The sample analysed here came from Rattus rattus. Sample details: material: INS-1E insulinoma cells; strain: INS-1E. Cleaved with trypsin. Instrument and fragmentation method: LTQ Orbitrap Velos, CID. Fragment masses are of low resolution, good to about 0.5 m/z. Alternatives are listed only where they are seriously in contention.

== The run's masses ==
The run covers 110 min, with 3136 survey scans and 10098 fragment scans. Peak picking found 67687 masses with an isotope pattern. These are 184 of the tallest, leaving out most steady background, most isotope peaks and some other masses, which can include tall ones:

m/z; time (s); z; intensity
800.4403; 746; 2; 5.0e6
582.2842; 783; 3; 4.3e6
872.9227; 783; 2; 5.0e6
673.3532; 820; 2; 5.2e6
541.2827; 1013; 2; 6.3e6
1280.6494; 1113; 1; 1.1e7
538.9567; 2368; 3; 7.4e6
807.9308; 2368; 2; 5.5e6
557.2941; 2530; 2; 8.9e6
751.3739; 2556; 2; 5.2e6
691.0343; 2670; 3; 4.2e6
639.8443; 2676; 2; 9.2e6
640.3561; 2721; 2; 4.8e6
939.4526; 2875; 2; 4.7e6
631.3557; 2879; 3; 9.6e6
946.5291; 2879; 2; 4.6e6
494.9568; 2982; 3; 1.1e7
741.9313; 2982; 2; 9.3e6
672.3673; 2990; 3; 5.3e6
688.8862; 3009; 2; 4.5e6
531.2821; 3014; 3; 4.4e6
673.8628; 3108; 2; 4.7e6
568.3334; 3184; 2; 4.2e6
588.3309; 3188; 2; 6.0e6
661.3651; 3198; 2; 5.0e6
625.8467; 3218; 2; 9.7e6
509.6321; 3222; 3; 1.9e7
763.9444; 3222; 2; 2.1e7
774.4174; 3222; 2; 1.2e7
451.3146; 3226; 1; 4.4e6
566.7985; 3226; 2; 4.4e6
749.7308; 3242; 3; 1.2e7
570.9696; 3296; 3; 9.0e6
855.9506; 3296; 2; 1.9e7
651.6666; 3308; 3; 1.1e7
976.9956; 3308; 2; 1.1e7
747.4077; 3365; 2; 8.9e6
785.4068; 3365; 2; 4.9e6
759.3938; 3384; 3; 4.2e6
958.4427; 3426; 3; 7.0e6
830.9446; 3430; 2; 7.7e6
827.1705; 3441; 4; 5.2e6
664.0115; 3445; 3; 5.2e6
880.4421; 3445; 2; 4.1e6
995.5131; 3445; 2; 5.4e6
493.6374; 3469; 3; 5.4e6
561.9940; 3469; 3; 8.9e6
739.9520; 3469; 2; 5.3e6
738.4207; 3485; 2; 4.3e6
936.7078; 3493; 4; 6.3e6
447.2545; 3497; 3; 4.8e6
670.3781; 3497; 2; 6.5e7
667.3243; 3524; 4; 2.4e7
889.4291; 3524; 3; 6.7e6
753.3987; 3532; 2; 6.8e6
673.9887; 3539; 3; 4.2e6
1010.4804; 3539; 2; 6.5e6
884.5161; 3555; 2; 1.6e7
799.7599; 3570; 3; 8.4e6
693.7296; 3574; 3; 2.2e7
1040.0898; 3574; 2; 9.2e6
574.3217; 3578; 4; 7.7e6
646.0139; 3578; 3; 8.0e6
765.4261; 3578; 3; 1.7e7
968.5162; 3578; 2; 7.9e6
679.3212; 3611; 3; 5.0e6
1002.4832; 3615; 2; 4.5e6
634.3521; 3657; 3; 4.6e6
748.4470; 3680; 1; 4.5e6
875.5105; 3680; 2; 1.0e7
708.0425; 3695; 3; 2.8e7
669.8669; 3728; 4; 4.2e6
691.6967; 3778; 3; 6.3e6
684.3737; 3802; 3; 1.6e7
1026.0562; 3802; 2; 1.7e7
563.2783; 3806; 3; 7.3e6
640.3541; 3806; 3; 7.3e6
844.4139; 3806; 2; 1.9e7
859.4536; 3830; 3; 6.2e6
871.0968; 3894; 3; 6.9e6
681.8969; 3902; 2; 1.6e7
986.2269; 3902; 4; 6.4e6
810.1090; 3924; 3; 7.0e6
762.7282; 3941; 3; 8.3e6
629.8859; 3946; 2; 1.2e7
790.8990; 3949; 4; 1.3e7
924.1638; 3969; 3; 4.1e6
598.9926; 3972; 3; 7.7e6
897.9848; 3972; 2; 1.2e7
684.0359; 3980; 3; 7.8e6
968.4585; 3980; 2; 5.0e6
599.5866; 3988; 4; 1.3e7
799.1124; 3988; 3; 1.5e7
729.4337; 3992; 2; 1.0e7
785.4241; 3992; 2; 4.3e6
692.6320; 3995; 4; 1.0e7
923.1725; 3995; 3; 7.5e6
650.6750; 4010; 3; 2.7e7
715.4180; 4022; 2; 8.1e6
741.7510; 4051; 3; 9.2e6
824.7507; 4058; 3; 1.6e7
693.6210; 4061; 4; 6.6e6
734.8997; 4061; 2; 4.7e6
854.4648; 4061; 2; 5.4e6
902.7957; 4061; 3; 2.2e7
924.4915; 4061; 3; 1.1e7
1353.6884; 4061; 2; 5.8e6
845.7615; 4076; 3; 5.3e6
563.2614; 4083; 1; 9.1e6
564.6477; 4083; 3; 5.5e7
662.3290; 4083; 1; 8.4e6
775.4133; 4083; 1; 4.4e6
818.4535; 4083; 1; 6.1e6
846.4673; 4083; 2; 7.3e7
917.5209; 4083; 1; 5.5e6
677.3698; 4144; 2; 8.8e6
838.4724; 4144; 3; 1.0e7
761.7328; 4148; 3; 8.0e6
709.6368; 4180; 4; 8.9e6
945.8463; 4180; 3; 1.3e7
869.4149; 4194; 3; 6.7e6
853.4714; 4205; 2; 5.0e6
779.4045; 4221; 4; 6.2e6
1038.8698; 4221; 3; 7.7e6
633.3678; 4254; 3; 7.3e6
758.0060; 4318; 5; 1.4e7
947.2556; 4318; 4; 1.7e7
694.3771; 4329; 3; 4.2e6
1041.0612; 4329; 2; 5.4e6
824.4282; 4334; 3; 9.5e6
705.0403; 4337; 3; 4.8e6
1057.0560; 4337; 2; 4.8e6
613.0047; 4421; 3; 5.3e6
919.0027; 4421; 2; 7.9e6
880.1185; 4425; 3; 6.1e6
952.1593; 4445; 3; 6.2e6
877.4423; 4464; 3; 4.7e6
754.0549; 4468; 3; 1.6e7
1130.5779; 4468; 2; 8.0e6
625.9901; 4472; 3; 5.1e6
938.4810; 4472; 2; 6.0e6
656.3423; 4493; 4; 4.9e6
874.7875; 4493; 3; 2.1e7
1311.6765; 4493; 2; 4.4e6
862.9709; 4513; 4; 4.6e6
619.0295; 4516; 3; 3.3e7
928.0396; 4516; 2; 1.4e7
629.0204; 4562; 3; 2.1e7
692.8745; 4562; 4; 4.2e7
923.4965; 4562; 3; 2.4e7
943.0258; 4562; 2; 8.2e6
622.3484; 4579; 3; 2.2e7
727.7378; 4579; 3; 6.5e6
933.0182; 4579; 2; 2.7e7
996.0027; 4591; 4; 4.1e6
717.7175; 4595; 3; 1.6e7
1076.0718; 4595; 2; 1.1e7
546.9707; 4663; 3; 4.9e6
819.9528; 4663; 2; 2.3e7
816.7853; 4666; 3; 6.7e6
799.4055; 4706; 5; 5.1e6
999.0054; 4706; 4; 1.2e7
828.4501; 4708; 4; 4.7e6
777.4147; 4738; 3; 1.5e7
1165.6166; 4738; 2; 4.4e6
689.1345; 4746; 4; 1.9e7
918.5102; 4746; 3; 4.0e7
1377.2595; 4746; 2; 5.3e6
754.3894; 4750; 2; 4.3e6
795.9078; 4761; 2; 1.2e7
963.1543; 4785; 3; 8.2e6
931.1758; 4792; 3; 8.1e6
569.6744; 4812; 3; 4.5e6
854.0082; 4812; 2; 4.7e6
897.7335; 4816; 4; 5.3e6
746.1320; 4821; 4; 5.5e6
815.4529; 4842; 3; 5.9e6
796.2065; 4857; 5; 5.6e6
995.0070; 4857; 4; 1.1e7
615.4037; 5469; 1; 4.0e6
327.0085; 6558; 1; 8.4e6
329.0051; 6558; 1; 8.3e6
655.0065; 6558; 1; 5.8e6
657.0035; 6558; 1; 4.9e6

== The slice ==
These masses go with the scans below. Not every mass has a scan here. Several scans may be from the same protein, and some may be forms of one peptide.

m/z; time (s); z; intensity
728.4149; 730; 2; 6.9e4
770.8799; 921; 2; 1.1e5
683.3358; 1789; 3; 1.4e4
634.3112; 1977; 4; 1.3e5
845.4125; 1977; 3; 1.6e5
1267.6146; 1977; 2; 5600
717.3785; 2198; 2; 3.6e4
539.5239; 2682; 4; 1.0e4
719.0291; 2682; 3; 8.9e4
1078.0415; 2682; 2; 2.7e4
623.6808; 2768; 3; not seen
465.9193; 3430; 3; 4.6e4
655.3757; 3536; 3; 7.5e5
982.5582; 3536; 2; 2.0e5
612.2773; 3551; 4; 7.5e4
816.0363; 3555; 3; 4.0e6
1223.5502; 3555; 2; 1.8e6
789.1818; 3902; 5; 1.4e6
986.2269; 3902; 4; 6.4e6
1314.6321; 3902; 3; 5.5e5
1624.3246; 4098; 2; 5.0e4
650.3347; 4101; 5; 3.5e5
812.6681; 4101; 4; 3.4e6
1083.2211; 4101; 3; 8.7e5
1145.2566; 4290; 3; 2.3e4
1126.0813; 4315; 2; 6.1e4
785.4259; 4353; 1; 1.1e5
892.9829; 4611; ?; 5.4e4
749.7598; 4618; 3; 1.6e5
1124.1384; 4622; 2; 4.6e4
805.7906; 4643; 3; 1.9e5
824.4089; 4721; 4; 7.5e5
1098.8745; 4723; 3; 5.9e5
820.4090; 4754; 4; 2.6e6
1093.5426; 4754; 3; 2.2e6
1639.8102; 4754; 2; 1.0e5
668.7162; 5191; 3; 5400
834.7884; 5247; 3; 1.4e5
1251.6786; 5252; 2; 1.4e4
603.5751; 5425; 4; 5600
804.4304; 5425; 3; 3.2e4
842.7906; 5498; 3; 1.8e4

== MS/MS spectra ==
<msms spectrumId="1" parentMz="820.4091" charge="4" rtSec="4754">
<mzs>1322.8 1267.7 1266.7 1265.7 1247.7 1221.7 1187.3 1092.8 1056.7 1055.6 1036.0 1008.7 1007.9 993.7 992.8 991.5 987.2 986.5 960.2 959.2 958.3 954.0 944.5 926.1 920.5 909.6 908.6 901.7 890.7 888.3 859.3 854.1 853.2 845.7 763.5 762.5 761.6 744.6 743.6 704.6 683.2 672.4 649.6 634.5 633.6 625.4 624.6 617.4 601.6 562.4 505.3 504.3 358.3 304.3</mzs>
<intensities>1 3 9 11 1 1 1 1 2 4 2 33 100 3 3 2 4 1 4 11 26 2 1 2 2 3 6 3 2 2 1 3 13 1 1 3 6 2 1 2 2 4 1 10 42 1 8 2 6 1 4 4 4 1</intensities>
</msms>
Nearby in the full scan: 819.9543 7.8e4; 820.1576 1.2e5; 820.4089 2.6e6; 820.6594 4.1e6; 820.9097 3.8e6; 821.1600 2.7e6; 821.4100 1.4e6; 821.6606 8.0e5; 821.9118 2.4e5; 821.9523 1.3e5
Assignments: y4 = 504.3, y11-H2O^2 = 624.6, y11^2 = 633.6, y12^2 = 683.2, y6 = 704.6, y7 = 761.6, y7+i = 762.5, b12^2 = 853.2, b13^2 = 901.7, y8 = 908.6, y8+i = 909.6, y25^3 = 954.0, b14^2 = 958.3, b15^2 = 1007.9, y9 = 1055.6, y9+i = 1056.7, y11 = 1265.7, y11+i = 1266.7
Rank 1: [+304.2054]-DISVLQC[+57.0215]HGDC[+57.0215]DPLVPLM[+15.9949]FGSLTVER, probability 0.99
From: Acyl-protein thioesterase 1 (Lypla1, P70470, Rattus norvegicus)

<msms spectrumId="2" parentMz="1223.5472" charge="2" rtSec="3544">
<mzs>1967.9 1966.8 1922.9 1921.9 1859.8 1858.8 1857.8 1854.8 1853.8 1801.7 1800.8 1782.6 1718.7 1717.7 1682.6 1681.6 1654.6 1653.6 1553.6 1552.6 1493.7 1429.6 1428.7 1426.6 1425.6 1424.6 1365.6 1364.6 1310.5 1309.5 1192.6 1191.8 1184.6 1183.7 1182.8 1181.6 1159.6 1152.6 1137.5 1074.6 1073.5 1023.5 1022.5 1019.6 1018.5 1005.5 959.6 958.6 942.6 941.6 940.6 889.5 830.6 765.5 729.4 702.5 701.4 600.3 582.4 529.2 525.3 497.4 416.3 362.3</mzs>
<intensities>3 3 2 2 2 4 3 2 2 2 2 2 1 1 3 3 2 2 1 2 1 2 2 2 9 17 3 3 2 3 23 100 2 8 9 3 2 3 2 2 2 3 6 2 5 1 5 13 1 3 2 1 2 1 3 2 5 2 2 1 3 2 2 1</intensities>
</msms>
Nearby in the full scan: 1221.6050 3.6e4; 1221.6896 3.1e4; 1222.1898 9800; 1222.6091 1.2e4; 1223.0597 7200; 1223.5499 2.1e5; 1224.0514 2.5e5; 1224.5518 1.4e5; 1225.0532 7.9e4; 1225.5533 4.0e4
Assignments: a2 = 497.4, b2 = 525.3, a4 = 701.4, b4 = 729.4, b6 = 1018.5, b6+i = 1019.6, y9 = 1022.5, y9+i = 1023.5, b7 = 1181.6, b8 = 1309.5, b8+i = 1310.5, b9 = 1424.6, b9+i = 1425.6, a11 = 1653.6, b11 = 1681.6, b11+i = 1682.6, b13 = 1853.8, b13+i = 1854.8, y16 = 1921.9, y16+i = 1922.9, b14 = 1966.8, b14+i = 1967.9
Rank 1: [+304.2054]-GYGFC[+57.0215]EYQDQETALSAM[+15.9949]R, probability 0.99
From: Cleavage stimulation factor subunit 2, tau variant (Cstf2t, A0ABK0L6W5, Rattus norvegicus)

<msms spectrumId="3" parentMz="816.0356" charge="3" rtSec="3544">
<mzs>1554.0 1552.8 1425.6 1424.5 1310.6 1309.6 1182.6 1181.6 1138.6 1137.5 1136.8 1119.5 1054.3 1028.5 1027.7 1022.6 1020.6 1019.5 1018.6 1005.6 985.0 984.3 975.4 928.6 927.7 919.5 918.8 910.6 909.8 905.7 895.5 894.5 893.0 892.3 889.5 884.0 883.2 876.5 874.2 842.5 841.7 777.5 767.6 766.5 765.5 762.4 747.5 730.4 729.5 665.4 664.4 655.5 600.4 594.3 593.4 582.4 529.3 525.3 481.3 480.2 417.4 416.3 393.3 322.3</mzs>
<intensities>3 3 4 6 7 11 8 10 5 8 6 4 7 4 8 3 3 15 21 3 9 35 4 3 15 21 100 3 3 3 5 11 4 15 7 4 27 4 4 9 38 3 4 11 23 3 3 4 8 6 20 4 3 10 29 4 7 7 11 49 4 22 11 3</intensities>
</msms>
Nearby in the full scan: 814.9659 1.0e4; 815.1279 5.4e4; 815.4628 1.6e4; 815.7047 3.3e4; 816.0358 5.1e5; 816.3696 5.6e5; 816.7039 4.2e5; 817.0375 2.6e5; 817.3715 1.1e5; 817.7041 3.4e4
The same neutral mass as scan 2, at another charge and at about the same time. Recurring here: that scan's b2, b4, b6, b7, b8, b9 and y9.
Assignments: y2 = 322.3, y3 = 393.3, y4 = 480.2, y4+i = 481.3, b2 = 525.3, b3 = 582.4, y5 = 593.4, y5+i = 594.3, y6 = 664.4, y6+i = 665.4, b4 = 729.5, b4+i = 730.4, y7-H2O = 747.5, y7 = 765.5, y7+i = 766.5, b11^2 = 841.7, y8-H2O = 876.5, b12-H2O^2 = 883.2, b5 = 889.5, b12^2 = 892.3, y8 = 894.5, y8+i = 895.5, b13-H2O^2 = 918.8, b13^2 = 927.7, b14^2 = 984.3, b6 = 1018.6, b6+i = 1019.5, y9 = 1022.6, b15^2 = 1027.7, b17^2 = 1136.8, y10 = 1137.5, y10+i = 1138.6, b7 = 1181.6, b7+i = 1182.6, b8 = 1309.6, b8+i = 1310.6, b9 = 1424.5, b9+i = 1425.6, b10 = 1552.8
Rank 1: [+304.2054]-GYGFC[+57.0215]EYQDQETALSAM[+15.9949]R, probability 0.99
From: Cleavage stimulation factor subunit 2, tau variant (Cstf2t, A0ABK0L6W5, Rattus norvegicus)

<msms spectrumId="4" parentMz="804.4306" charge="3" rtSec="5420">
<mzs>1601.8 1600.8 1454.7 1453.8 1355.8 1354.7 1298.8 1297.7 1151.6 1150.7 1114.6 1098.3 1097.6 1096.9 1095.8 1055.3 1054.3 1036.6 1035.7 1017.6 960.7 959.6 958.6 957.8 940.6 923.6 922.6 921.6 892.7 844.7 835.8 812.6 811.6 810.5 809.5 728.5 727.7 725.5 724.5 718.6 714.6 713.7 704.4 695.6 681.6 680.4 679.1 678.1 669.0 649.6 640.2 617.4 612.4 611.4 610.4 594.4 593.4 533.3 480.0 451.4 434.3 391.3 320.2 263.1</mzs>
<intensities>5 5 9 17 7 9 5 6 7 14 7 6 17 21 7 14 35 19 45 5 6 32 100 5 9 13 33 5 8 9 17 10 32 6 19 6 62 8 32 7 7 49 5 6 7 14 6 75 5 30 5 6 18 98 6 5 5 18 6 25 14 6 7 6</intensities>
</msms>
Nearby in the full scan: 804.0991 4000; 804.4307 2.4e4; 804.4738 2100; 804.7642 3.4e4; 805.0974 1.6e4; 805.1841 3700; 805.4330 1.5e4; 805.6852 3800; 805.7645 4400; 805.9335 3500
Assignments: b1 = 434.3, y1 = 451.4, y5^2 = 480.0, b2 = 533.3, y2-H2O = 593.4, y2 = 611.4, y2+i = 612.4, b8^2 = 649.6, b9-H2O^2 = 669.0, b9^2 = 678.1, b10-H2O^2 = 718.6, y3 = 724.5, y3+i = 725.5, b10^2 = 727.7, b4 = 809.5, b4+i = 810.5, y4 = 811.6, y4+i = 812.6, b12-H2O^2 = 835.8, b12^2 = 844.7, b5 = 922.6, b5+i = 923.6, y5 = 958.6, y5+i = 959.6, b6-H2O = 1017.6, b6 = 1035.7, b6+i = 1036.6, y7 = 1114.6, b7 = 1150.7, b7+i = 1151.6, b8 = 1297.7, b8+i = 1298.8, b9 = 1354.7, b9+i = 1355.8, b10 = 1453.8, b10+i = 1454.7, b11 = 1600.8, b11+i = 1601.8
Rank 1: [+304.2054]-EVFELLDM[+15.9949]GVFSLC[+57.0215]K[+304.2054], probability 0.99
From: Protein CMSS1 (Cmss1, Q5FVR6, Rattus norvegicus)

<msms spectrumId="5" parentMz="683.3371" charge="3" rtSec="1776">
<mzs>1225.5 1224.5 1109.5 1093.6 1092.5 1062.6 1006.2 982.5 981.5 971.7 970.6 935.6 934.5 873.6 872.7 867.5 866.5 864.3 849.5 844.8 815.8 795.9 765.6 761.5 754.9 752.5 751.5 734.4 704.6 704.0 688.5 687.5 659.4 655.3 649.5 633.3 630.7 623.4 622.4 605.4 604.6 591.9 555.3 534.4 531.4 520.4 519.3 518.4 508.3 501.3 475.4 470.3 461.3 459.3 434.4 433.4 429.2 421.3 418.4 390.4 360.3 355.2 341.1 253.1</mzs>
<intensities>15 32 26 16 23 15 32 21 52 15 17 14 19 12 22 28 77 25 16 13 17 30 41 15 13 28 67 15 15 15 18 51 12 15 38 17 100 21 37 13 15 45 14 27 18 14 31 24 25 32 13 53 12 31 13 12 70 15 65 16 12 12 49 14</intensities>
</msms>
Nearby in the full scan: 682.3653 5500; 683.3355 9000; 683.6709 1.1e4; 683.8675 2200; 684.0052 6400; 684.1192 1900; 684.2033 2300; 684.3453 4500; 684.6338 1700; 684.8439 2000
Assignments: y3 = 360.3, a1 = 390.4, b1 = 418.4, y4 = 459.3, b6^2 = 470.3, b2 = 519.3, b2+i = 520.4, b7^2 = 534.4, y9^2 = 555.3, b8^2 = 591.9, b9^2 = 649.5, b4 = 687.5, b4+i = 688.5, y6-NH3 = 734.4, y6 = 751.5, y6+i = 752.5, y13^2 = 765.6, y14^2 = 815.8, y7 = 866.5, y7+i = 867.5, y8 = 981.5, y8+i = 982.5, y9-NH3 = 1092.5, y9-NH3+i = 1093.6, y9 = 1109.5, y10 = 1224.5, y10+i = 1225.5
Rank 1: [+304.2054]-ITPAHDQN[+0.9840]DYEVGQR, probability 0.99
From: Valine--tRNA ligase (Vars1, Q04462, Rattus norvegicus)

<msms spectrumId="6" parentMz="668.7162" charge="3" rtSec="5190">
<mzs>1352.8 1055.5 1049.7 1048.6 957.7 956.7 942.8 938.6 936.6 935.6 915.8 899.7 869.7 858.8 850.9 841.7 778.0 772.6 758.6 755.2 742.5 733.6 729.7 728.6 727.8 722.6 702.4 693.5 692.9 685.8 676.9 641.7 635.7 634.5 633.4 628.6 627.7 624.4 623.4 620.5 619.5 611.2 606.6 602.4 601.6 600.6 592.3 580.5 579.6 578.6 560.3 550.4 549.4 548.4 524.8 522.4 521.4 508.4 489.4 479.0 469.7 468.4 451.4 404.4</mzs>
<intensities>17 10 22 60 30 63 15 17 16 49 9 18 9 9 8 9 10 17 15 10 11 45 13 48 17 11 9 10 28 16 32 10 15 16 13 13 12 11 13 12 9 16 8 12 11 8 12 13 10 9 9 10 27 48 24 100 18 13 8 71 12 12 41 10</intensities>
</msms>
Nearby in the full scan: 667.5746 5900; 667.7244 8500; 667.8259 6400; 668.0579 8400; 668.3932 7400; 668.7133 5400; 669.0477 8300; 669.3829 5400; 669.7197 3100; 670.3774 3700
Assignments: y9^2 = 479.0, a2 = 521.4, y14^2 = 728.6, y7 = 772.6, b15^2 = 915.8, b6 = 935.6, b6+i = 936.6, y9 = 956.7, y9+i = 957.7, b7 = 1048.6, b7+i = 1049.7
Rank 1: [+304.2054]-MLTGDIIPSSGNILIR, probability 0.85
From: ATP binding cassette subfamily A member 12 (Abca12, D4A7J3, Rattus norvegicus)

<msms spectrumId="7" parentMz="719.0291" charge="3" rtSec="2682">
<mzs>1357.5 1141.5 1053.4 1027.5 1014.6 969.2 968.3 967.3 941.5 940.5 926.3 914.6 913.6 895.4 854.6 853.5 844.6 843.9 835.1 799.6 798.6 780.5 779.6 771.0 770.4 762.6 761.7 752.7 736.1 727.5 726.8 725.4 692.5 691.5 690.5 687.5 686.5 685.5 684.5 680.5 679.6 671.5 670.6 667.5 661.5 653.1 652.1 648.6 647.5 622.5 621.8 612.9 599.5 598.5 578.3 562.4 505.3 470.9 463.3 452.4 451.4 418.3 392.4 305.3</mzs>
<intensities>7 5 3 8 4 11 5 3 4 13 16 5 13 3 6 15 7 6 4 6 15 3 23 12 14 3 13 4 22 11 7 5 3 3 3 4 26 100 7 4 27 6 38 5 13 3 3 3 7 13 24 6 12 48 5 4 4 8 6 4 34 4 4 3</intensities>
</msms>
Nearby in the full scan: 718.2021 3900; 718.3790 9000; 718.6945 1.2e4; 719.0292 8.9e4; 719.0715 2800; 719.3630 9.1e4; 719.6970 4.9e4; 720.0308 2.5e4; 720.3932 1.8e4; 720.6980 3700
Assignments: b1 = 392.4, y1 = 451.4, y1+i = 452.4, b2 = 463.3, b7-H2O^2 = 505.3, b8-H2O^2 = 562.4, b3 = 578.3, y2 = 598.5, y2+i = 599.5, b9-H2O^2 = 612.9, b9^2 = 621.8, y9^2 = 652.1, y3-H2O = 667.5, b10-H2O^2 = 670.6, b10^2 = 679.6, y3 = 685.5, y3+i = 686.5, b4 = 725.4, b11^2 = 736.1, b12-H2O^2 = 770.4, b12^2 = 779.6, y4 = 798.6, y4+i = 799.6, b5 = 853.5, b5+i = 854.6, y5 = 913.6, y5+i = 914.6, b6 = 940.5, b6+i = 941.5, y6 = 1014.6, b7 = 1027.5, b8 = 1141.5, b10 = 1357.5
Rank 1: [+304.2054]-SADM[+15.9949]QSSNTDISFK[+304.2054], probability 0.99
From: Centromere protein C (Cenpc, Q66LH7, Rattus norvegicus)

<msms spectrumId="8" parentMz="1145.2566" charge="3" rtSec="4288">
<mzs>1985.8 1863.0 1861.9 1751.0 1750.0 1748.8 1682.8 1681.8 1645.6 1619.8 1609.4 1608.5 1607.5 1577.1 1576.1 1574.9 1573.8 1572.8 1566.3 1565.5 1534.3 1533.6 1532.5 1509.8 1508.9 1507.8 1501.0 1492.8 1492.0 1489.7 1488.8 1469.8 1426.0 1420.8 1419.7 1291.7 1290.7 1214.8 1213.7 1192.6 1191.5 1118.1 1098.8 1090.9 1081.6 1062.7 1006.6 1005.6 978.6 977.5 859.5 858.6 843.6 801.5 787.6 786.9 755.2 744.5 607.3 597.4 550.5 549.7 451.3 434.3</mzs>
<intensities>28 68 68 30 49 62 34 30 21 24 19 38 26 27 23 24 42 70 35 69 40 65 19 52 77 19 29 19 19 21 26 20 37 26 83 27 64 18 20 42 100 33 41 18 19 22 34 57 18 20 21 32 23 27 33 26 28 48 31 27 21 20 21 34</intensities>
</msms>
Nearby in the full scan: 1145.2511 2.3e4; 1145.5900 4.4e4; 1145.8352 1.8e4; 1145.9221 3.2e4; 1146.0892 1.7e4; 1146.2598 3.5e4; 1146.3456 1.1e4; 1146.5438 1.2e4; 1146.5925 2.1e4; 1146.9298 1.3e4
Assignments: b1 = 434.3, y1 = 451.3, b2 = 597.4, y5^2 = 607.3, b3 = 744.5, y8^2 = 786.9, b4 = 801.5, y9^2 = 843.6, b5 = 858.6, b5+i = 859.5, a6 = 977.5, b6 = 1005.6, b6+i = 1006.6, b7 = 1062.7, y4-NH3 = 1081.6, y4 = 1098.8, b8 = 1191.5, b8+i = 1192.6, y5 = 1213.7, y5+i = 1214.8, b9 = 1290.7, b9+i = 1291.7, b10 or y20^2 = 1419.7, b11-H2O = 1488.8, b11-H2O+i = 1489.7, y21-H2O^2 or b21^2 = 1492.0, y21^2 = 1501.0, y8 = 1572.8, y8+i = 1573.8, b12 = 1619.8, b13 = 1748.8, b13+i = 1750.0, b14 = 1861.9, b14+i = 1863.0
Rank 1: [+304.2054]-EYFGGFGEVESIELPM[+15.9949]DN[+0.9840]K[+304.2054]TNK[+304.2054], probability 0.65; else [+304.2054]-EYFGGFGEVESIELP[+15.9949]MDN[+0.9840]K[+304.2054]TNK[+304.2054], probability 0.30
From: Heterogeneous nuclear ribonucleoprotein D0 (Hnrnpd, Q9JJ54, Rattus norvegicus)

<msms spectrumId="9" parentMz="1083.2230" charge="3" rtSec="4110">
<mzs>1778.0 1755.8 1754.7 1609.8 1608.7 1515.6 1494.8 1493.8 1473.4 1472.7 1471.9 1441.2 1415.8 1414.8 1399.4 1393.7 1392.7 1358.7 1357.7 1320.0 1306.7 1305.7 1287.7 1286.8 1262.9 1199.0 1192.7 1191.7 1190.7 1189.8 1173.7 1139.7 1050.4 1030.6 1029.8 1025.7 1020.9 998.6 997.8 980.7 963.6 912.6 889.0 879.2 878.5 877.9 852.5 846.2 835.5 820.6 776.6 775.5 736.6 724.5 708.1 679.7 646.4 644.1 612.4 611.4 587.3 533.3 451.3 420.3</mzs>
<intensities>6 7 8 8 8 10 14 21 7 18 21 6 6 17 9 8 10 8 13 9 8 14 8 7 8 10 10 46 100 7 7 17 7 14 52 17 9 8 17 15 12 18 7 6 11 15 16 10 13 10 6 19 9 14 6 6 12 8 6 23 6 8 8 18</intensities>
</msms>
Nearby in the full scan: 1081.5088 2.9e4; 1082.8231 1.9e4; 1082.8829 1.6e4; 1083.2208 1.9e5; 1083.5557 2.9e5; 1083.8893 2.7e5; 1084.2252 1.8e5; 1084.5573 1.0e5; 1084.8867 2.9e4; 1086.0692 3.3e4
Assignments: b1 = 420.3, y1 = 451.3, b2 = 533.3, y2 = 611.4, y2+i = 612.4, b8^2 = 644.1, b3 = 646.4, b10^2 = 708.1, y3 = 724.5, b11^2 = 736.6, b4 = 775.5, b4+i = 776.6, b13^2 = 820.6, y4-NH3 = 835.5, y4 = 852.5, b14^2 = 877.9, y13^2 = 889.0, b5 = 912.6, y5 = 980.7, b6 = 1025.7, b17^2 = 1029.8, b7 = 1139.7, y7-NH3 = 1173.7, b20-H2O^2 = 1189.8, y7 = 1190.7, y7+i = 1191.7, b20^2 = 1199.0, b21^2 = 1262.9, b8 = 1286.8, y8-H2O = 1287.7, y8 = 1305.7, y8+i = 1306.7, b9 = 1357.7, b9+i = 1358.7, y9 = 1392.7, y9+i = 1393.7, b23^2 = 1399.4, b10 or y23^2 = 1414.8, b11 = 1471.9, b11+i = 1472.7, y10 = 1493.8, y10+i = 1494.8, y11 = 1608.7, y11+i = 1609.8
Rank 1: [+304.2054]-DIIEHLNM[+15.9949]AGGPADTSDPLQQIC[+57.0215]K[+304.2054], probability 0.99
From: Nuclear pore glycoprotein p62 (Nup62, P17955, Rattus norvegicus)

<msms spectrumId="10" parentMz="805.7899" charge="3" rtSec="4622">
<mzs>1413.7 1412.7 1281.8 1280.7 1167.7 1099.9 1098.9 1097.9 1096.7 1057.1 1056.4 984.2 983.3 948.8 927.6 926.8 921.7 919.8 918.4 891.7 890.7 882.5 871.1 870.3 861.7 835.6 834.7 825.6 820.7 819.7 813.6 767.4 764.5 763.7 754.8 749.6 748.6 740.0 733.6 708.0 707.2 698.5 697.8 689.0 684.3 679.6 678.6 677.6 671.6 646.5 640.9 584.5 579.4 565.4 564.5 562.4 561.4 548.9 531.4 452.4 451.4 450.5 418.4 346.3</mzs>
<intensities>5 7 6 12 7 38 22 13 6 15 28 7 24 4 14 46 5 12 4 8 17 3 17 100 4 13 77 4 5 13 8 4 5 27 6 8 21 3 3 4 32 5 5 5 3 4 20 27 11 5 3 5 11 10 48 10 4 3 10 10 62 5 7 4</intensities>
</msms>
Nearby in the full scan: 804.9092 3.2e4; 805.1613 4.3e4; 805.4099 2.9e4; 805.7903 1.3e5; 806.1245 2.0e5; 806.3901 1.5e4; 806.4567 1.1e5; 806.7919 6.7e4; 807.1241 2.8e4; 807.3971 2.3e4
Assignments: b1 = 418.4, y1 = 451.4, y1+i = 452.4, b2 = 531.4, y2 = 564.5, y2+i = 565.4, b3 = 646.5, b10^2 = 671.6, y3 = 677.6, b11^2 = 707.2, b4 = 733.6, y4 = 748.6, y4+i = 749.6, b12^2 = 763.7, y5 = 819.7, y5+i = 820.7, b14-H2O^2 = 825.6, b14^2 = 834.7, b15^2 = 870.3, y6 = 890.7, y6+i = 891.7, b16^2 = 926.8, b17^2 = 983.3, b11 = 1412.7, b11+i = 1413.7
Rank 1: [+304.2054]-LIDSTSTM[+15.9949]DGAIAAALLK[+304.2054], probability 0.99
From: SWI/SNF-related matrix-associated actin-dependent regulator of chromatin subfamily A containing DEAD/H box 1 (Smarcad1, D3Z9Z9, Rattus norvegicus)

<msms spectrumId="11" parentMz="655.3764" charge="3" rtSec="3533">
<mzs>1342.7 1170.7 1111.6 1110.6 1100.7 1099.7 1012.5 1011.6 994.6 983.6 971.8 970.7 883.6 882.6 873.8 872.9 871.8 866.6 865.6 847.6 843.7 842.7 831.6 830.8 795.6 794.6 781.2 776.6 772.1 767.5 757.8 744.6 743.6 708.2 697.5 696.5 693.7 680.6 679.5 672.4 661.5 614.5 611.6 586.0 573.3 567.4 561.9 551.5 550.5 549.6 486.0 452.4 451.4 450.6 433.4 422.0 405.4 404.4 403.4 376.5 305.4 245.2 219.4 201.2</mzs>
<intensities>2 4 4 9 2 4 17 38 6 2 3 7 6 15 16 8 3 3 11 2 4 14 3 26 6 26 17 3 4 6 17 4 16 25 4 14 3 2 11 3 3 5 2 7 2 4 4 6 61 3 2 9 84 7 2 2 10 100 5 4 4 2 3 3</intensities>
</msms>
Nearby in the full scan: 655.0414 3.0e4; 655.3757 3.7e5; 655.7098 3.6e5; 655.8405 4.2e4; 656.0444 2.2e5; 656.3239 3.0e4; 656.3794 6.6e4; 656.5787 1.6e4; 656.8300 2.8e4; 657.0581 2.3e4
Assignments: a1 = 376.5, b1 = 404.4, b1+i = 405.4, y1 = 451.4, y1+i = 452.4, b6^2 = 486.0, y2 = 550.5, y2+i = 551.5, y7^2 = 561.9, b8^2 = 586.0, y8^2 = 611.6, b3 = 614.5, y3-H2O = 661.5, y3 = 679.5, y3+i = 680.6, b10^2 = 708.2, b4 = 743.6, b4+i = 744.6, b11^2 = 757.8, y11-H2O^2 = 772.1, y4-H2O = 776.6, y11^2 = 781.2, y4 = 794.6, y4+i = 795.6, b5 = 842.7, b5+i = 843.7, y5-H2O = 847.6, y5 = 865.6, y5+i = 866.6, b6 = 970.7, b6+i = 971.8, y6 = 994.6, b7 = 1099.7, b7+i = 1100.7, b8 = 1170.7
Rank 1: [+304.2054]-VPLEVQEADEVK[+304.2054], probability 0.99
From: Valine--tRNA ligase (Vars1, Q04462, Rattus norvegicus)

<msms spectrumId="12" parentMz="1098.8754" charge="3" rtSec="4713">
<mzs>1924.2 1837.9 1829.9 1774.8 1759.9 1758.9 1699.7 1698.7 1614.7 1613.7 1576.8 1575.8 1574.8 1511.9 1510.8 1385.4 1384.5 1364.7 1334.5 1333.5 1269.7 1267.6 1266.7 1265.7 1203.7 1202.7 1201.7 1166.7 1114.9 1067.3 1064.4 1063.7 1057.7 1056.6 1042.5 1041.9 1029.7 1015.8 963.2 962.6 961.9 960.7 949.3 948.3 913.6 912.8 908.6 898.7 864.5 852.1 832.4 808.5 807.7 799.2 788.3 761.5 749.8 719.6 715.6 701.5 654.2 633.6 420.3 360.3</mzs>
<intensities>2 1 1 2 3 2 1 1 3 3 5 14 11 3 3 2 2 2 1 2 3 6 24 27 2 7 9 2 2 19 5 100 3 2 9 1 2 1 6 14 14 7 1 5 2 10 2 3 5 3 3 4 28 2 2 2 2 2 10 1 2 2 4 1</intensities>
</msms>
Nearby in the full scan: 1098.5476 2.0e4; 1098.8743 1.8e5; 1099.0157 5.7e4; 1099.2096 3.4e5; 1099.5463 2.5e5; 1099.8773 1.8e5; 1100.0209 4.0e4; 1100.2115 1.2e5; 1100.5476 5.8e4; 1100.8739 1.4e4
Assignments: b1 = 420.3, b4 = 719.6, b5 = 832.4, y8 = 908.6, b6 = 960.7, b16^2 = 1063.7, y11 = 1265.7, y11+i = 1266.7, y12 = 1364.7, y14 = 1574.8
Rank 1: [+304.2054]-DISVLQC[+57.0215]H[+15.9949]GDC[+57.0215]DPLVPLM[+15.9949]FGSLTVER, probability 0.25; else [+304.2054]-DISVLQC[+57.0215]H[+15.9949]GDC[+57.0215]DPLVP[+15.9949]LMFGSLTVER, probability 0.05
From: Acyl-protein thioesterase 1 (Lypla1, P70470, Rattus norvegicus), if the peptide is right

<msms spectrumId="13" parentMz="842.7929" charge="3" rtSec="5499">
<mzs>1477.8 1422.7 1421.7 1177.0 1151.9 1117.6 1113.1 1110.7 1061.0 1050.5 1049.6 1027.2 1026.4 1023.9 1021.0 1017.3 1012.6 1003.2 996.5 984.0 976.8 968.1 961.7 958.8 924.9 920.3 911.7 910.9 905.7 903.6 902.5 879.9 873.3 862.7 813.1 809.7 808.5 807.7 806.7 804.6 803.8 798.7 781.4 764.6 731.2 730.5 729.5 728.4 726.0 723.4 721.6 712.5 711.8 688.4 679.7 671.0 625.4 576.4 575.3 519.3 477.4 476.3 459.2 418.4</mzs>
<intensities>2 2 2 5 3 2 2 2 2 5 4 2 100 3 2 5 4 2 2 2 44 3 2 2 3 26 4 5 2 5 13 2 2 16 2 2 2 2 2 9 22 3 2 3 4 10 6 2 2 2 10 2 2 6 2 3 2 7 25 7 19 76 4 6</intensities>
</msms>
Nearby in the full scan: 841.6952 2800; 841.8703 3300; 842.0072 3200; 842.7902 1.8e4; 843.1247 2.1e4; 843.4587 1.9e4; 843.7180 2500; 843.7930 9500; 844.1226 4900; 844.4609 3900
Assignments: b1 = 418.4, y4-NH3 = 459.2, y4 = 476.3, y4+i = 477.4, b2 = 519.3, y5 = 575.3, y5+i = 576.4, y6 = 688.4, b4 = 729.5, b11-H2O^2 = 730.5, b12-H2O^2 = 803.8, b13^2 = 862.7, y8 = 902.5, y8+i = 903.6, b14^2 = 920.3, b15^2 = 976.8, b16^2 = 1026.4, y9 = 1049.6, b7 = 1117.6, b11 = 1477.8
Rank 1: [+304.2054]-LTPILC[+57.0215]DGTTTFVDLVPGFR, probability 0.99
From: Centromere/kinetochore protein zw10 homolog (Zw10, Q4V8C2, Rattus norvegicus)

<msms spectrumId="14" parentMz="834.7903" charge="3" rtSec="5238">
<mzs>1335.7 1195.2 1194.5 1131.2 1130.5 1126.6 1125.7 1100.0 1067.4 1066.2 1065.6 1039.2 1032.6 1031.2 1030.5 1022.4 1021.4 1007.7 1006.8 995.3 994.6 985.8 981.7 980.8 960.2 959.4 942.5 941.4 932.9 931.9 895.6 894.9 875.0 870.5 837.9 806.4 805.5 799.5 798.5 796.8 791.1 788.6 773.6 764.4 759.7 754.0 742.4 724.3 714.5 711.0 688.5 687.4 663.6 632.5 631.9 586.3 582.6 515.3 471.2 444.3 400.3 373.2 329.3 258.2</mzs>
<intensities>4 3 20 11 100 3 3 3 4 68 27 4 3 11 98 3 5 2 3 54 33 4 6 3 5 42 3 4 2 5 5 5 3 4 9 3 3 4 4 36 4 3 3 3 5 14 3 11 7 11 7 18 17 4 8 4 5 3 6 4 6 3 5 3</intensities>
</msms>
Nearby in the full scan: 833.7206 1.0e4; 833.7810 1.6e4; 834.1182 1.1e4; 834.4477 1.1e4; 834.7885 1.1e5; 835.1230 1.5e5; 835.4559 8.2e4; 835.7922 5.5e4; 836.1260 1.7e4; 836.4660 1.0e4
Assignments: y3 = 373.2, y4 = 444.3, y5 = 515.3, y6 = 586.3, b9^2 = 631.9, y7 = 714.5, b11^2 = 724.3, b12^2 = 759.7, b13^2 = 837.9, b14^2 = 894.9, b15^2 = 959.4, b16^2 = 994.6, b17^2 = 1030.5, b7-H2O = 1032.6, b18^2 = 1065.6, b19^2 = 1130.5, b20^2 = 1194.5
Rank 1: [+304.2054]-SFPALTELVLAARDQAAAEQP, probability 0.99
From: Conserved oligomeric Golgi complex subunit 2 (Cog2, A6KJ08, Rattus norvegicus)

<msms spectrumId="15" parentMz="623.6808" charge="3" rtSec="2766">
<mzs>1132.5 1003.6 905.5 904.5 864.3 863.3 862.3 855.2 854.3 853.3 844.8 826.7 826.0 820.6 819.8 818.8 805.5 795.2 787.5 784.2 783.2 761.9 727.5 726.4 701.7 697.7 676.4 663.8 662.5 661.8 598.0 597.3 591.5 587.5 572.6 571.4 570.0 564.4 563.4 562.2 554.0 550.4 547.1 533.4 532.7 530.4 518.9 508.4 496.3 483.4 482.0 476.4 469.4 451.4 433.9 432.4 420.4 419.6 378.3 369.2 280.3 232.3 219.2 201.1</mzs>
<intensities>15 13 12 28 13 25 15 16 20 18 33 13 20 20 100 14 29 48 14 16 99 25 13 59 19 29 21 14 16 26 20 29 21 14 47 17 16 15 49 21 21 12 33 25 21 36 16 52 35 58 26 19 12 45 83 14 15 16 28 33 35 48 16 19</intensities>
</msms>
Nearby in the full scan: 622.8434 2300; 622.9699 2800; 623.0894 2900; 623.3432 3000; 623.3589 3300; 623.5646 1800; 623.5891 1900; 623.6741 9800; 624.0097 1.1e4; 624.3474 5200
Assignments: y2 = 232.3, b1^2 = 369.2, b2^2 = 433.9, y4 = 476.4, b3^2 = 483.4, y5 = 547.1, y6 = 676.4, b7^2 = 697.7, b8^2 = 761.9, y7 = 805.5, b9^2 = 819.8, y8 = 904.5, y8+i = 905.5, y9 = 1003.6, y10 = 1132.5
Rank 1: [+304.2054]-K[+304.2054]EVVEEAEN[+0.9840]GR, probability 0.90
From: Prothymosin alpha (Ptma, P06302, Rattus norvegicus)

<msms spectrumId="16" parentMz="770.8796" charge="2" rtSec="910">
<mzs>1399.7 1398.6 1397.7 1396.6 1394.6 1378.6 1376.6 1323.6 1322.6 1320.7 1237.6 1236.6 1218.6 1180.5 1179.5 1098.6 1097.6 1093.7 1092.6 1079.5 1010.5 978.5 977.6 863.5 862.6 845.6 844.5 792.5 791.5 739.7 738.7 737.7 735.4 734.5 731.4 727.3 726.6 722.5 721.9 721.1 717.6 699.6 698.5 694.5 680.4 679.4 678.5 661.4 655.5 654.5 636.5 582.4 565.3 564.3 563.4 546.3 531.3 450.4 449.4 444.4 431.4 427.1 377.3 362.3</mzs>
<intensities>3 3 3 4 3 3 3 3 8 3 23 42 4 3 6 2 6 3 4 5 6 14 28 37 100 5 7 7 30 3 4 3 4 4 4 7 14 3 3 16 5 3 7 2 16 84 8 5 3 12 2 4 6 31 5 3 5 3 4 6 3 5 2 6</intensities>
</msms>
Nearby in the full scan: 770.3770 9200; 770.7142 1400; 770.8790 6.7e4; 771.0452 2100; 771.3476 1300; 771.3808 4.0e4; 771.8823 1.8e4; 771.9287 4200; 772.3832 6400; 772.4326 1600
Assignments: b1 = 362.3, b2-H2O = 431.4, y4 = 444.4, b2 = 449.4, y5 = 531.3, b3-H2O = 546.3, b3 = 564.3, b3+i = 565.3, b4-H2O = 661.4, b4 = 679.4, b4+i = 680.4, y6 = 694.5, a5 = 722.5, y7 = 791.5, y7+i = 792.5, y8-H2O = 844.5, y8 = 862.6, y8+i = 863.5, y9 = 977.6, y9+i = 978.5, b7 = 1010.5, b8-H2O = 1079.5, y10 = 1092.6, y10+i = 1093.7, b8 = 1097.6, b8+i = 1098.6, y11 = 1179.5, y11+i = 1180.5
Rank 1: [+304.2054]-GSDDAPYSPTAR, probability 0.99
From: Lysine-specific demethylase PHF2 (Phf2, A0A8I5ZVJ1, Rattus norvegicus)

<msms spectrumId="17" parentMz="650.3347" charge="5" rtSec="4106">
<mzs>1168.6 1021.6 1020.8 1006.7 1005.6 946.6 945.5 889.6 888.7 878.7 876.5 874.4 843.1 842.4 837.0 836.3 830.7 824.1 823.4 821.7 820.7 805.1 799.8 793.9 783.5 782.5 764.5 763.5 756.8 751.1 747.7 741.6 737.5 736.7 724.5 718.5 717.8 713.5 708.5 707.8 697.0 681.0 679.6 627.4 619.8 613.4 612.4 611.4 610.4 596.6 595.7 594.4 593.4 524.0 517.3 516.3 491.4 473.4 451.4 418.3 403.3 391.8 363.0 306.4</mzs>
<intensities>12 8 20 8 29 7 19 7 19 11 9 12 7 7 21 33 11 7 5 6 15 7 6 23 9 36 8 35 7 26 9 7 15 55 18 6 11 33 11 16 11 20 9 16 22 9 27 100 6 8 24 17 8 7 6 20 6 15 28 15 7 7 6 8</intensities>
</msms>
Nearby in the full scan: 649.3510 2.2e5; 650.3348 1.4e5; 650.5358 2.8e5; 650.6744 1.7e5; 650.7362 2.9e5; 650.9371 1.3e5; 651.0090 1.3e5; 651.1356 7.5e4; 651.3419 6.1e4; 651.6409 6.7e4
The same neutral mass as scan 9, in a different charge state and at about the same time. The peaks in common include scan 9's b10^2, b11^2, b13^2, y1, y2 and y3.
Assignments: y2^2 = 306.4, y3^2 = 363.0, y1 = 451.4, y2-H2O = 593.4, y2-NH3 = 594.4, y2 = 611.4, y2+i = 612.4, b9^2 = 679.6, y9^2 = 697.0, b10^2 = 707.8, y3 = 724.5, b11^2 = 736.7, y11^2 = 805.1, b13^2 = 820.7, y19^2 = 1168.6
Rank 1: [+304.2054]-DIIEHLNM[+15.9949]AGGPADTSDPLQQIC[+57.0215]K[+304.2054], probability 0.90
From: Nuclear pore glycoprotein p62 (Nup62, P17955, Rattus norvegicus)

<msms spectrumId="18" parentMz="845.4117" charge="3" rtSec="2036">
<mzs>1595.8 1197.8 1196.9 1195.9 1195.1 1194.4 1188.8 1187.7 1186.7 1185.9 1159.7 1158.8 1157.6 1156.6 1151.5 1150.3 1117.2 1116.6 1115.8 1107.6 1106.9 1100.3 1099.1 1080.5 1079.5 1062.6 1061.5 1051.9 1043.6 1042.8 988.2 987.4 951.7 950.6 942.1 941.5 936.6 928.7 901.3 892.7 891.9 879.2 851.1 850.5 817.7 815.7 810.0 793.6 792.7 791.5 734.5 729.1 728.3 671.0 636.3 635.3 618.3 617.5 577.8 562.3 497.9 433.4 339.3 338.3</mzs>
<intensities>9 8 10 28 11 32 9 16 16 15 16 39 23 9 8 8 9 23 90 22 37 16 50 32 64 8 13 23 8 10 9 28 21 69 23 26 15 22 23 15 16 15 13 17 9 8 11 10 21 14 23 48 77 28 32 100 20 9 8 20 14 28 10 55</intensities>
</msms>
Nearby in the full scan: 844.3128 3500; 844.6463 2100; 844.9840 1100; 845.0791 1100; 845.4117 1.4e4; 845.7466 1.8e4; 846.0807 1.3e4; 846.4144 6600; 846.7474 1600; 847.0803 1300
Assignments: y2 = 338.3, b1 = 433.4, b3^2 = 497.9, b2 = 562.3, b4^2 = 577.8, y5-NH3 = 618.3, y5 = 635.3, y5+i = 636.3, b6^2 = 671.0, b7^2 = 728.3, y6 = 734.5, b9^2 = 850.5, b10^2 = 901.3, b11-H2O^2 = 941.5, y8 or b11^2 = 950.6, y14^2 = 987.4, y15^2 = 1051.9, y9 = 1079.5, y9+i = 1080.5, b14^2 = 1099.1, y10 = 1194.4
Rank 1: [+304.2054]-QEK[+304.2054]C[+57.0215]GEDEDTVPAEYR, probability 0.99
From: Calpastatin (Cast, P27321, Rattus norvegicus)

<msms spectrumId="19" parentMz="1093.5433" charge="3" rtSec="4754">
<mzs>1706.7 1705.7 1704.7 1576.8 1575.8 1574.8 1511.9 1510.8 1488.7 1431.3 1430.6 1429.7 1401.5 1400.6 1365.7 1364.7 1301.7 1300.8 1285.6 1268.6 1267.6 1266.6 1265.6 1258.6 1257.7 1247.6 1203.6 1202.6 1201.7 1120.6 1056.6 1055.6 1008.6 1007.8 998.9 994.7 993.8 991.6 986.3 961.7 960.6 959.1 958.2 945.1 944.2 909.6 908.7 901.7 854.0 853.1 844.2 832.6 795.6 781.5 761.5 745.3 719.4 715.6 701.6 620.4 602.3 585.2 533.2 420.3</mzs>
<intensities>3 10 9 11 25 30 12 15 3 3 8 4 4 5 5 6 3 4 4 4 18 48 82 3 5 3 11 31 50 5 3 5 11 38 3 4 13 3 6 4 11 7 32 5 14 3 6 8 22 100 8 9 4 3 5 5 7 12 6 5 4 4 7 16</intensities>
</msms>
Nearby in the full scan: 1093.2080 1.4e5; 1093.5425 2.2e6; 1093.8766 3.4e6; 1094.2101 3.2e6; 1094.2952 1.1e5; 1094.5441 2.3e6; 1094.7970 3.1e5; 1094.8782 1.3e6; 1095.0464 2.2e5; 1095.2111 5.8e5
The same neutral mass as scan 1, at another charge and at about the same time. The peaks in common include scan 1's b12^2, b13^2, b14^2, b15^2, y7, y8, y9 and y11.
Assignments: b1 = 420.3, b2 = 533.2, b3-H2O = 602.3, b3 = 620.4, b4-H2O = 701.6, b10^2 = 715.6, b4 = 719.4, y7 = 761.5, b11^2 = 795.6, b5 = 832.6, b12^2 = 853.1, b13^2 = 901.7, y8 = 908.7, y8+i = 909.6, b14^2 = 958.2, b6 = 960.6, b6+i = 961.7, b15^2 = 1007.8, y9 = 1055.6, y9+i = 1056.6, b7 = 1120.6, y11-H2O = 1247.6, b8 = 1257.7, b8+i = 1258.6, y11 = 1265.6, y11+i = 1266.6, b10 = 1429.7, y14 = 1574.8, y14+i = 1575.8, b12 = 1704.7, b12+i = 1705.7
Rank 1: [+304.2054]-DISVLQC[+57.0215]HGDC[+57.0215]DPLVPLM[+15.9949]FGSLTVER, probability 0.99
From: Acyl-protein thioesterase 1 (Lypla1, P70470, Rattus norvegicus)

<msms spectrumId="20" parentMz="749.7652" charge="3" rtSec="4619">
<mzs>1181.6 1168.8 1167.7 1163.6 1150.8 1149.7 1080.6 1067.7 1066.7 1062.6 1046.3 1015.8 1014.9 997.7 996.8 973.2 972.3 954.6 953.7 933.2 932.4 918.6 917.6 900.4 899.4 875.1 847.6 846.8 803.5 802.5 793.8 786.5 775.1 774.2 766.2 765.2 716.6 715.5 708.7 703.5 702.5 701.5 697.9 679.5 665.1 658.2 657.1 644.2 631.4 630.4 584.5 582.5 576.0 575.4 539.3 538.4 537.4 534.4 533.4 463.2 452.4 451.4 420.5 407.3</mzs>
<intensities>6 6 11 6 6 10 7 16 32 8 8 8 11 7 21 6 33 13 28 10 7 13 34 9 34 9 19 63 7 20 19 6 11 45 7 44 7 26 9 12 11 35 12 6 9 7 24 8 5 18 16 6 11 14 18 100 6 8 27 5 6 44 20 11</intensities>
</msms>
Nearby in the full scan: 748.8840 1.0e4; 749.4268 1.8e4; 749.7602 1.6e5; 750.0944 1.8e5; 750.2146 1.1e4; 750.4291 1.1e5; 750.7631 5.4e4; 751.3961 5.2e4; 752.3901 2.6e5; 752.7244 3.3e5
Assignments: y1 = 451.4, y1+i = 452.4, b2 = 533.4, b2+i = 534.4, y2 = 538.4, y2+i = 539.3, y7-H2O^2 = 582.5, b8^2 = 584.5, b3 = 630.4, b3+i = 631.4, b9-H2O^2 = 657.1, y3 = 701.5, y3+i = 702.5, a4 = 715.5, b11-H2O^2 = 765.2, b11^2 = 774.2, y4 = 802.5, y4+i = 803.5, b12-H2O^2 = 846.8, b13^2 = 899.4, y5 = 917.6, y5+i = 918.6, b6 = 953.7, b6+i = 954.6, y6-H2O = 1062.6, b7 = 1066.7, b7+i = 1067.7, y6 = 1080.6, y7-H2O = 1163.6, b8 = 1167.7, b8+i = 1168.8, y7 = 1181.6
Rank 1: [+304.2054]-DLPIPIITYDTYSK[+304.2054], probability 0.90
From: Chimaerin (Chn2, A6K0U4, Rattus norvegicus)

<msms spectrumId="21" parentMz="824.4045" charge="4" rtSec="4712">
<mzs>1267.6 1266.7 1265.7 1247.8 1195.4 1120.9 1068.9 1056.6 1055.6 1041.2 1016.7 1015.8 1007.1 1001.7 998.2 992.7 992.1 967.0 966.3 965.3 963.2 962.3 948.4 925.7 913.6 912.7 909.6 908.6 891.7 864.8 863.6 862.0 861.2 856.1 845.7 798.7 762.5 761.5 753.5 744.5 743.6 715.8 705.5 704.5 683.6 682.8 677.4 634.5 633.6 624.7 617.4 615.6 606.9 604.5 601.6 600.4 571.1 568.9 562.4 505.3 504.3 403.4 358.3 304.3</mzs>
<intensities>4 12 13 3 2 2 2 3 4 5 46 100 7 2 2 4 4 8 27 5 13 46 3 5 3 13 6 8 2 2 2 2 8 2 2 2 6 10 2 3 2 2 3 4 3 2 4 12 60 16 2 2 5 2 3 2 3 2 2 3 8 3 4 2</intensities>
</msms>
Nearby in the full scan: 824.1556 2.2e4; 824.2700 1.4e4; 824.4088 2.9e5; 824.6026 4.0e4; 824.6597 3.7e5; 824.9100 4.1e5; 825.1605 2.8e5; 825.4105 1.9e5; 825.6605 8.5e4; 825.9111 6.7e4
Assignments: y3 = 403.4, y4 = 504.3, y4+i = 505.3, y5-NH3 = 600.4, y5 = 617.4, y11^2 = 633.6, y6 = 704.5, y7-NH3 = 744.5, y7 = 761.5, y7+i = 762.5, y15^2 = 845.7, y8 = 908.6, y16^2 = 925.7, b14^2 = 966.3, b15^2 = 1015.8, y9 = 1055.6, y9+i = 1056.6, y11-H2O = 1247.8, y11 = 1265.7, y11+i = 1266.7
Rank 1: [+304.2054]-DISVLQC[+57.0215]H[+15.9949]GDC[+57.0215]DPLVPLM[+15.9949]FGSLTVER, probability 0.50; else [+304.2054]-DISVLQC[+57.0215]HGDC[+57.0215]DP[+15.9949]LVPLM[+15.9949]FGSLTVER, probability 0.10
From: Acyl-protein thioesterase 1 (Lypla1, P70470, Rattus norvegicus), if the peptide is right

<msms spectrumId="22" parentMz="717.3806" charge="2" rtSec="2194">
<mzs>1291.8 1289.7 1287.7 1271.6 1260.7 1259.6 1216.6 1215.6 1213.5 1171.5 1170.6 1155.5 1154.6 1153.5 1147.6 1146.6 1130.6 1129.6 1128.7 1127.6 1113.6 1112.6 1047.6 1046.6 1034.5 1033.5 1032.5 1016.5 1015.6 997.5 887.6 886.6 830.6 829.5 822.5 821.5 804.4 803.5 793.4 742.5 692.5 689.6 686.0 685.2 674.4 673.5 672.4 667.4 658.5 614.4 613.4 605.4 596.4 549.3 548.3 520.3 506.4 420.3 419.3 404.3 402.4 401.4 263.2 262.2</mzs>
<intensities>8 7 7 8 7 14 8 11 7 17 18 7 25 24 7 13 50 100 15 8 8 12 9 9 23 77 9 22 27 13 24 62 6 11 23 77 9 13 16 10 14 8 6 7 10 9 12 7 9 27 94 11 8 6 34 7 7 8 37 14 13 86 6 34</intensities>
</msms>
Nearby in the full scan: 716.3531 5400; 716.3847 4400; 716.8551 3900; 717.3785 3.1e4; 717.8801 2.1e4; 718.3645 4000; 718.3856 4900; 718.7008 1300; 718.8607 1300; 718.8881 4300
Assignments: y3 = 401.4, y3+i = 402.4, b1 = 419.3, b1+i = 420.3, a2 = 520.3, b2 = 548.3, b2+i = 549.3, y5-NH3 = 596.4, b3 = 605.4, y5 = 613.4, y5+i = 614.4, b4-H2O = 674.4, b4 = 692.5, y6 = 742.5, a5 = 793.4, b5-H2O = 803.5, b5 = 821.5, b5+i = 822.5, y7 = 829.5, y7+i = 830.6, y8 = 886.6, y8+i = 887.6, y9 = 1015.6, b7 = 1033.5, b7+i = 1034.5, b8-H2O = 1128.7, b8-NH3 = 1129.6, b8-NH3+i = 1130.6, b8 = 1146.6, b8+i = 1147.6, b9 = 1259.6, b9+i = 1260.7
Rank 1: [+304.2054]-NEGSEPDLIR, probability 0.99
From: Syntaxin-8 (Stx8, Q9Z2Q7, Rattus norvegicus)

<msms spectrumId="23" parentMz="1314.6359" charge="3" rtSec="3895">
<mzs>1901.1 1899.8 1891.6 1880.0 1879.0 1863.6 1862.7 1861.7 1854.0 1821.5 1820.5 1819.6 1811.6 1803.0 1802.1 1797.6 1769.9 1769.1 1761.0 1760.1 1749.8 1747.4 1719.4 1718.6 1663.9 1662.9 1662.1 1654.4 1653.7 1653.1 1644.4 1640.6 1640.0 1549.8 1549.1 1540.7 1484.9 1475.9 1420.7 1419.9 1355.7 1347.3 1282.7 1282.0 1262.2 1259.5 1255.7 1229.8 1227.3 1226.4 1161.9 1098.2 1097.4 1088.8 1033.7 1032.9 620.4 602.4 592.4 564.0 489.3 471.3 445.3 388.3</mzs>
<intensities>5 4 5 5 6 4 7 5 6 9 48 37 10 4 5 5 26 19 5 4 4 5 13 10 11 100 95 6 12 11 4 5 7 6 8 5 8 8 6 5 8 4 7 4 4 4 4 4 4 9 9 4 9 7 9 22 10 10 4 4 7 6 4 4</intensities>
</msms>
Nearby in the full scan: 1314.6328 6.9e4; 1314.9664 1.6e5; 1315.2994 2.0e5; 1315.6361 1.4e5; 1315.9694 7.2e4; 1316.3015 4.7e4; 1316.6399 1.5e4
Assignments: b2-H2O = 489.3, y9^2 = 564.0, a3 = 592.4, b3-H2O = 602.4, b3 = 620.4, y18^2 or y26^3 = 1032.9, y19^2 = 1097.4, y20^2 = 1161.9, y21^2 = 1226.4, y10 = 1255.7, y24^2 = 1419.9, y28-H2O^2 or y28-NH3^2 = 1653.1, y28^2 = 1662.1, y29^2 = 1718.6, b12 = 1749.8, y30^2 = 1769.1, y16 = 1854.0, b13 = 1879.0, b13+i = 1880.0
Rank 1: [+304.2054]-TTIPEEEEEEEEEPIGVAIEEERFHQQGTPR, probability 0.90
From: a variant or close relative of Lamin-B1 (Lmnb1, P70615, Rattus norvegicus)

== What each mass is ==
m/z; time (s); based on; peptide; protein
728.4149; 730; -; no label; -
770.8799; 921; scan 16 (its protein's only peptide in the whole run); [+304.2054]-GSDDAPYSPTAR; Phf2 (rests on one peptide)
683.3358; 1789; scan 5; [+304.2054]-ITPAHDQN[+0.9840]DYEVGQR; Vars1
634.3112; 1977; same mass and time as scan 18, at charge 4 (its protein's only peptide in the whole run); [+304.2054]-QEK[+304.2054]C[+57.0215]GEDEDTVPAEYR; Cast (rests on one peptide)
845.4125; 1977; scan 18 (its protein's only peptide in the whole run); [+304.2054]-QEK[+304.2054]C[+57.0215]GEDEDTVPAEYR; Cast (rests on one peptide)
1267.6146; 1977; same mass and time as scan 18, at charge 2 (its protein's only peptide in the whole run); [+304.2054]-QEK[+304.2054]C[+57.0215]GEDEDTVPAEYR; Cast (rests on one peptide)
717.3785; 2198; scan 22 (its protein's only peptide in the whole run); [+304.2054]-NEGSEPDLIR; Stx8 (rests on one peptide)
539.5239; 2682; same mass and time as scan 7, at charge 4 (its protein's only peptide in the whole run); [+304.2054]-SADM[+15.9949]QSSNTDISFK[+304.2054]; Cenpc (rests on one peptide)
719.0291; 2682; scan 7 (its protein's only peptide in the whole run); [+304.2054]-SADM[+15.9949]QSSNTDISFK[+304.2054]; Cenpc (rests on one peptide)
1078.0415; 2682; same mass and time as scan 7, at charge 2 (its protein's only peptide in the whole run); [+304.2054]-SADM[+15.9949]QSSNTDISFK[+304.2054]; Cenpc (rests on one peptide)
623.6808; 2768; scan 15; [+304.2054]-K[+304.2054]EVVEEAEN[+0.9840]GR; Ptma
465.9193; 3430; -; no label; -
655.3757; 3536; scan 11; [+304.2054]-VPLEVQEADEVK[+304.2054]; Vars1
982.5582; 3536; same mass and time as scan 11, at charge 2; [+304.2054]-VPLEVQEADEVK[+304.2054]; Vars1
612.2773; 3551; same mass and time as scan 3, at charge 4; [+304.2054]-GYGFC[+57.0215]EYQDQETALSAM[+15.9949]R; Cstf2t
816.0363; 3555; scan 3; [+304.2054]-GYGFC[+57.0215]EYQDQETALSAM[+15.9949]R; Cstf2t
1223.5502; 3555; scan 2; [+304.2054]-GYGFC[+57.0215]EYQDQETALSAM[+15.9949]R; Cstf2t
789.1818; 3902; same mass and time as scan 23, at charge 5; [+304.2054]-TTIPEEEEEEEEEPIGVAIEEERFHQQGTPR; a variant or close relative of Lmnb1
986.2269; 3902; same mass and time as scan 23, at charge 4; [+304.2054]-TTIPEEEEEEEEEPIGVAIEEERFHQQGTPR; a variant or close relative of Lmnb1
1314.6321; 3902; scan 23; [+304.2054]-TTIPEEEEEEEEEPIGVAIEEERFHQQGTPR; a variant or close relative of Lmnb1
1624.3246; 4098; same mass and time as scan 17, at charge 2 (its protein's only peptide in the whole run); [+304.2054]-DIIEHLNM[+15.9949]AGGPADTSDPLQQIC[+57.0215]K[+304.2054]; Nup62 (rests on one peptide)
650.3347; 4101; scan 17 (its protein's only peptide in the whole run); [+304.2054]-DIIEHLNM[+15.9949]AGGPADTSDPLQQIC[+57.0215]K[+304.2054]; Nup62 (rests on one peptide)
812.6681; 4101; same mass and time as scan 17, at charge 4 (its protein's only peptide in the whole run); [+304.2054]-DIIEHLNM[+15.9949]AGGPADTSDPLQQIC[+57.0215]K[+304.2054]; Nup62 (rests on one peptide)
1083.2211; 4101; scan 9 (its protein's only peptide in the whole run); [+304.2054]-DIIEHLNM[+15.9949]AGGPADTSDPLQQIC[+57.0215]K[+304.2054]; Nup62 (rests on one peptide)
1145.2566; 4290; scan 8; [+304.2054]-EYFGGFGEVESIELPM[+15.9949]DN[+0.9840]K[+304.2054]TNK[+304.2054] (site uncertain); Hnrnpd
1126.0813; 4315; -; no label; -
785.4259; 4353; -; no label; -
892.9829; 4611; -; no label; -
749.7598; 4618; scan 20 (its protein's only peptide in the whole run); [+304.2054]-DLPIPIITYDTYSK[+304.2054]; Chn2 (rests on one peptide)
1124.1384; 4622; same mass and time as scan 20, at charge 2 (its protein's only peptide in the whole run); [+304.2054]-DLPIPIITYDTYSK[+304.2054]; Chn2 (rests on one peptide)
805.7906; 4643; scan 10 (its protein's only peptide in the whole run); [+304.2054]-LIDSTSTM[+15.9949]DGAIAAALLK[+304.2054]; Smarcad1 (rests on one peptide)
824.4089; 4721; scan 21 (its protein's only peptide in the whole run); [+304.2054]-DISVLQC[+57.0215]H[+15.9949]GDC[+57.0215]DPLVPLM[+15.9949]FGSLTVER (only a guess); Lypla1, if the peptide is right (rests on one peptide)
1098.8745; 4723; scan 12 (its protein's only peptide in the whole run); [+304.2054]-DISVLQC[+57.0215]H[+15.9949]GDC[+57.0215]DPLVPLM[+15.9949]FGSLTVER (only a guess); Lypla1, if the peptide is right (rests on one peptide)
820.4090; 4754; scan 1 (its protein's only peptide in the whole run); [+304.2054]-DISVLQC[+57.0215]HGDC[+57.0215]DPLVPLM[+15.9949]FGSLTVER; Lypla1 (rests on one peptide)
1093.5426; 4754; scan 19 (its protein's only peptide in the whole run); [+304.2054]-DISVLQC[+57.0215]HGDC[+57.0215]DPLVPLM[+15.9949]FGSLTVER; Lypla1 (rests on one peptide)
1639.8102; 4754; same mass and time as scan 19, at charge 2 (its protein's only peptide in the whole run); [+304.2054]-DISVLQC[+57.0215]HGDC[+57.0215]DPLVPLM[+15.9949]FGSLTVER; Lypla1 (rests on one peptide)
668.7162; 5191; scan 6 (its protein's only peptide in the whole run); [+304.2054]-MLTGDIIPSSGNILIR; Abca12 (rests on one peptide)
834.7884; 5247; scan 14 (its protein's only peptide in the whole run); [+304.2054]-SFPALTELVLAARDQAAAEQP; Cog2 (rests on one peptide)
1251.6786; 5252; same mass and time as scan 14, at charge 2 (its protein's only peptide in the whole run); [+304.2054]-SFPALTELVLAARDQAAAEQP; Cog2 (rests on one peptide)
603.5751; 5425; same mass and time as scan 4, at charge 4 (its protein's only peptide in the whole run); [+304.2054]-EVFELLDM[+15.9949]GVFSLC[+57.0215]K[+304.2054]; Cmss1 (rests on one peptide)
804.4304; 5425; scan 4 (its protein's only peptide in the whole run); [+304.2054]-EVFELLDM[+15.9949]GVFSLC[+57.0215]K[+304.2054]; Cmss1 (rests on one peptide)
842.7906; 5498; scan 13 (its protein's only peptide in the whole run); [+304.2054]-LTPILC[+57.0215]DGTTTFVDLVPGFR; Zw10 (rests on one peptide)

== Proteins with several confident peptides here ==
- Scans 5 and 11: 2 peptides of Valine--tRNA ligase (Vars1, Q04462, Rattus norvegicus). These scans cover residues 592-606 and 1231-1242 of its 1264 residues.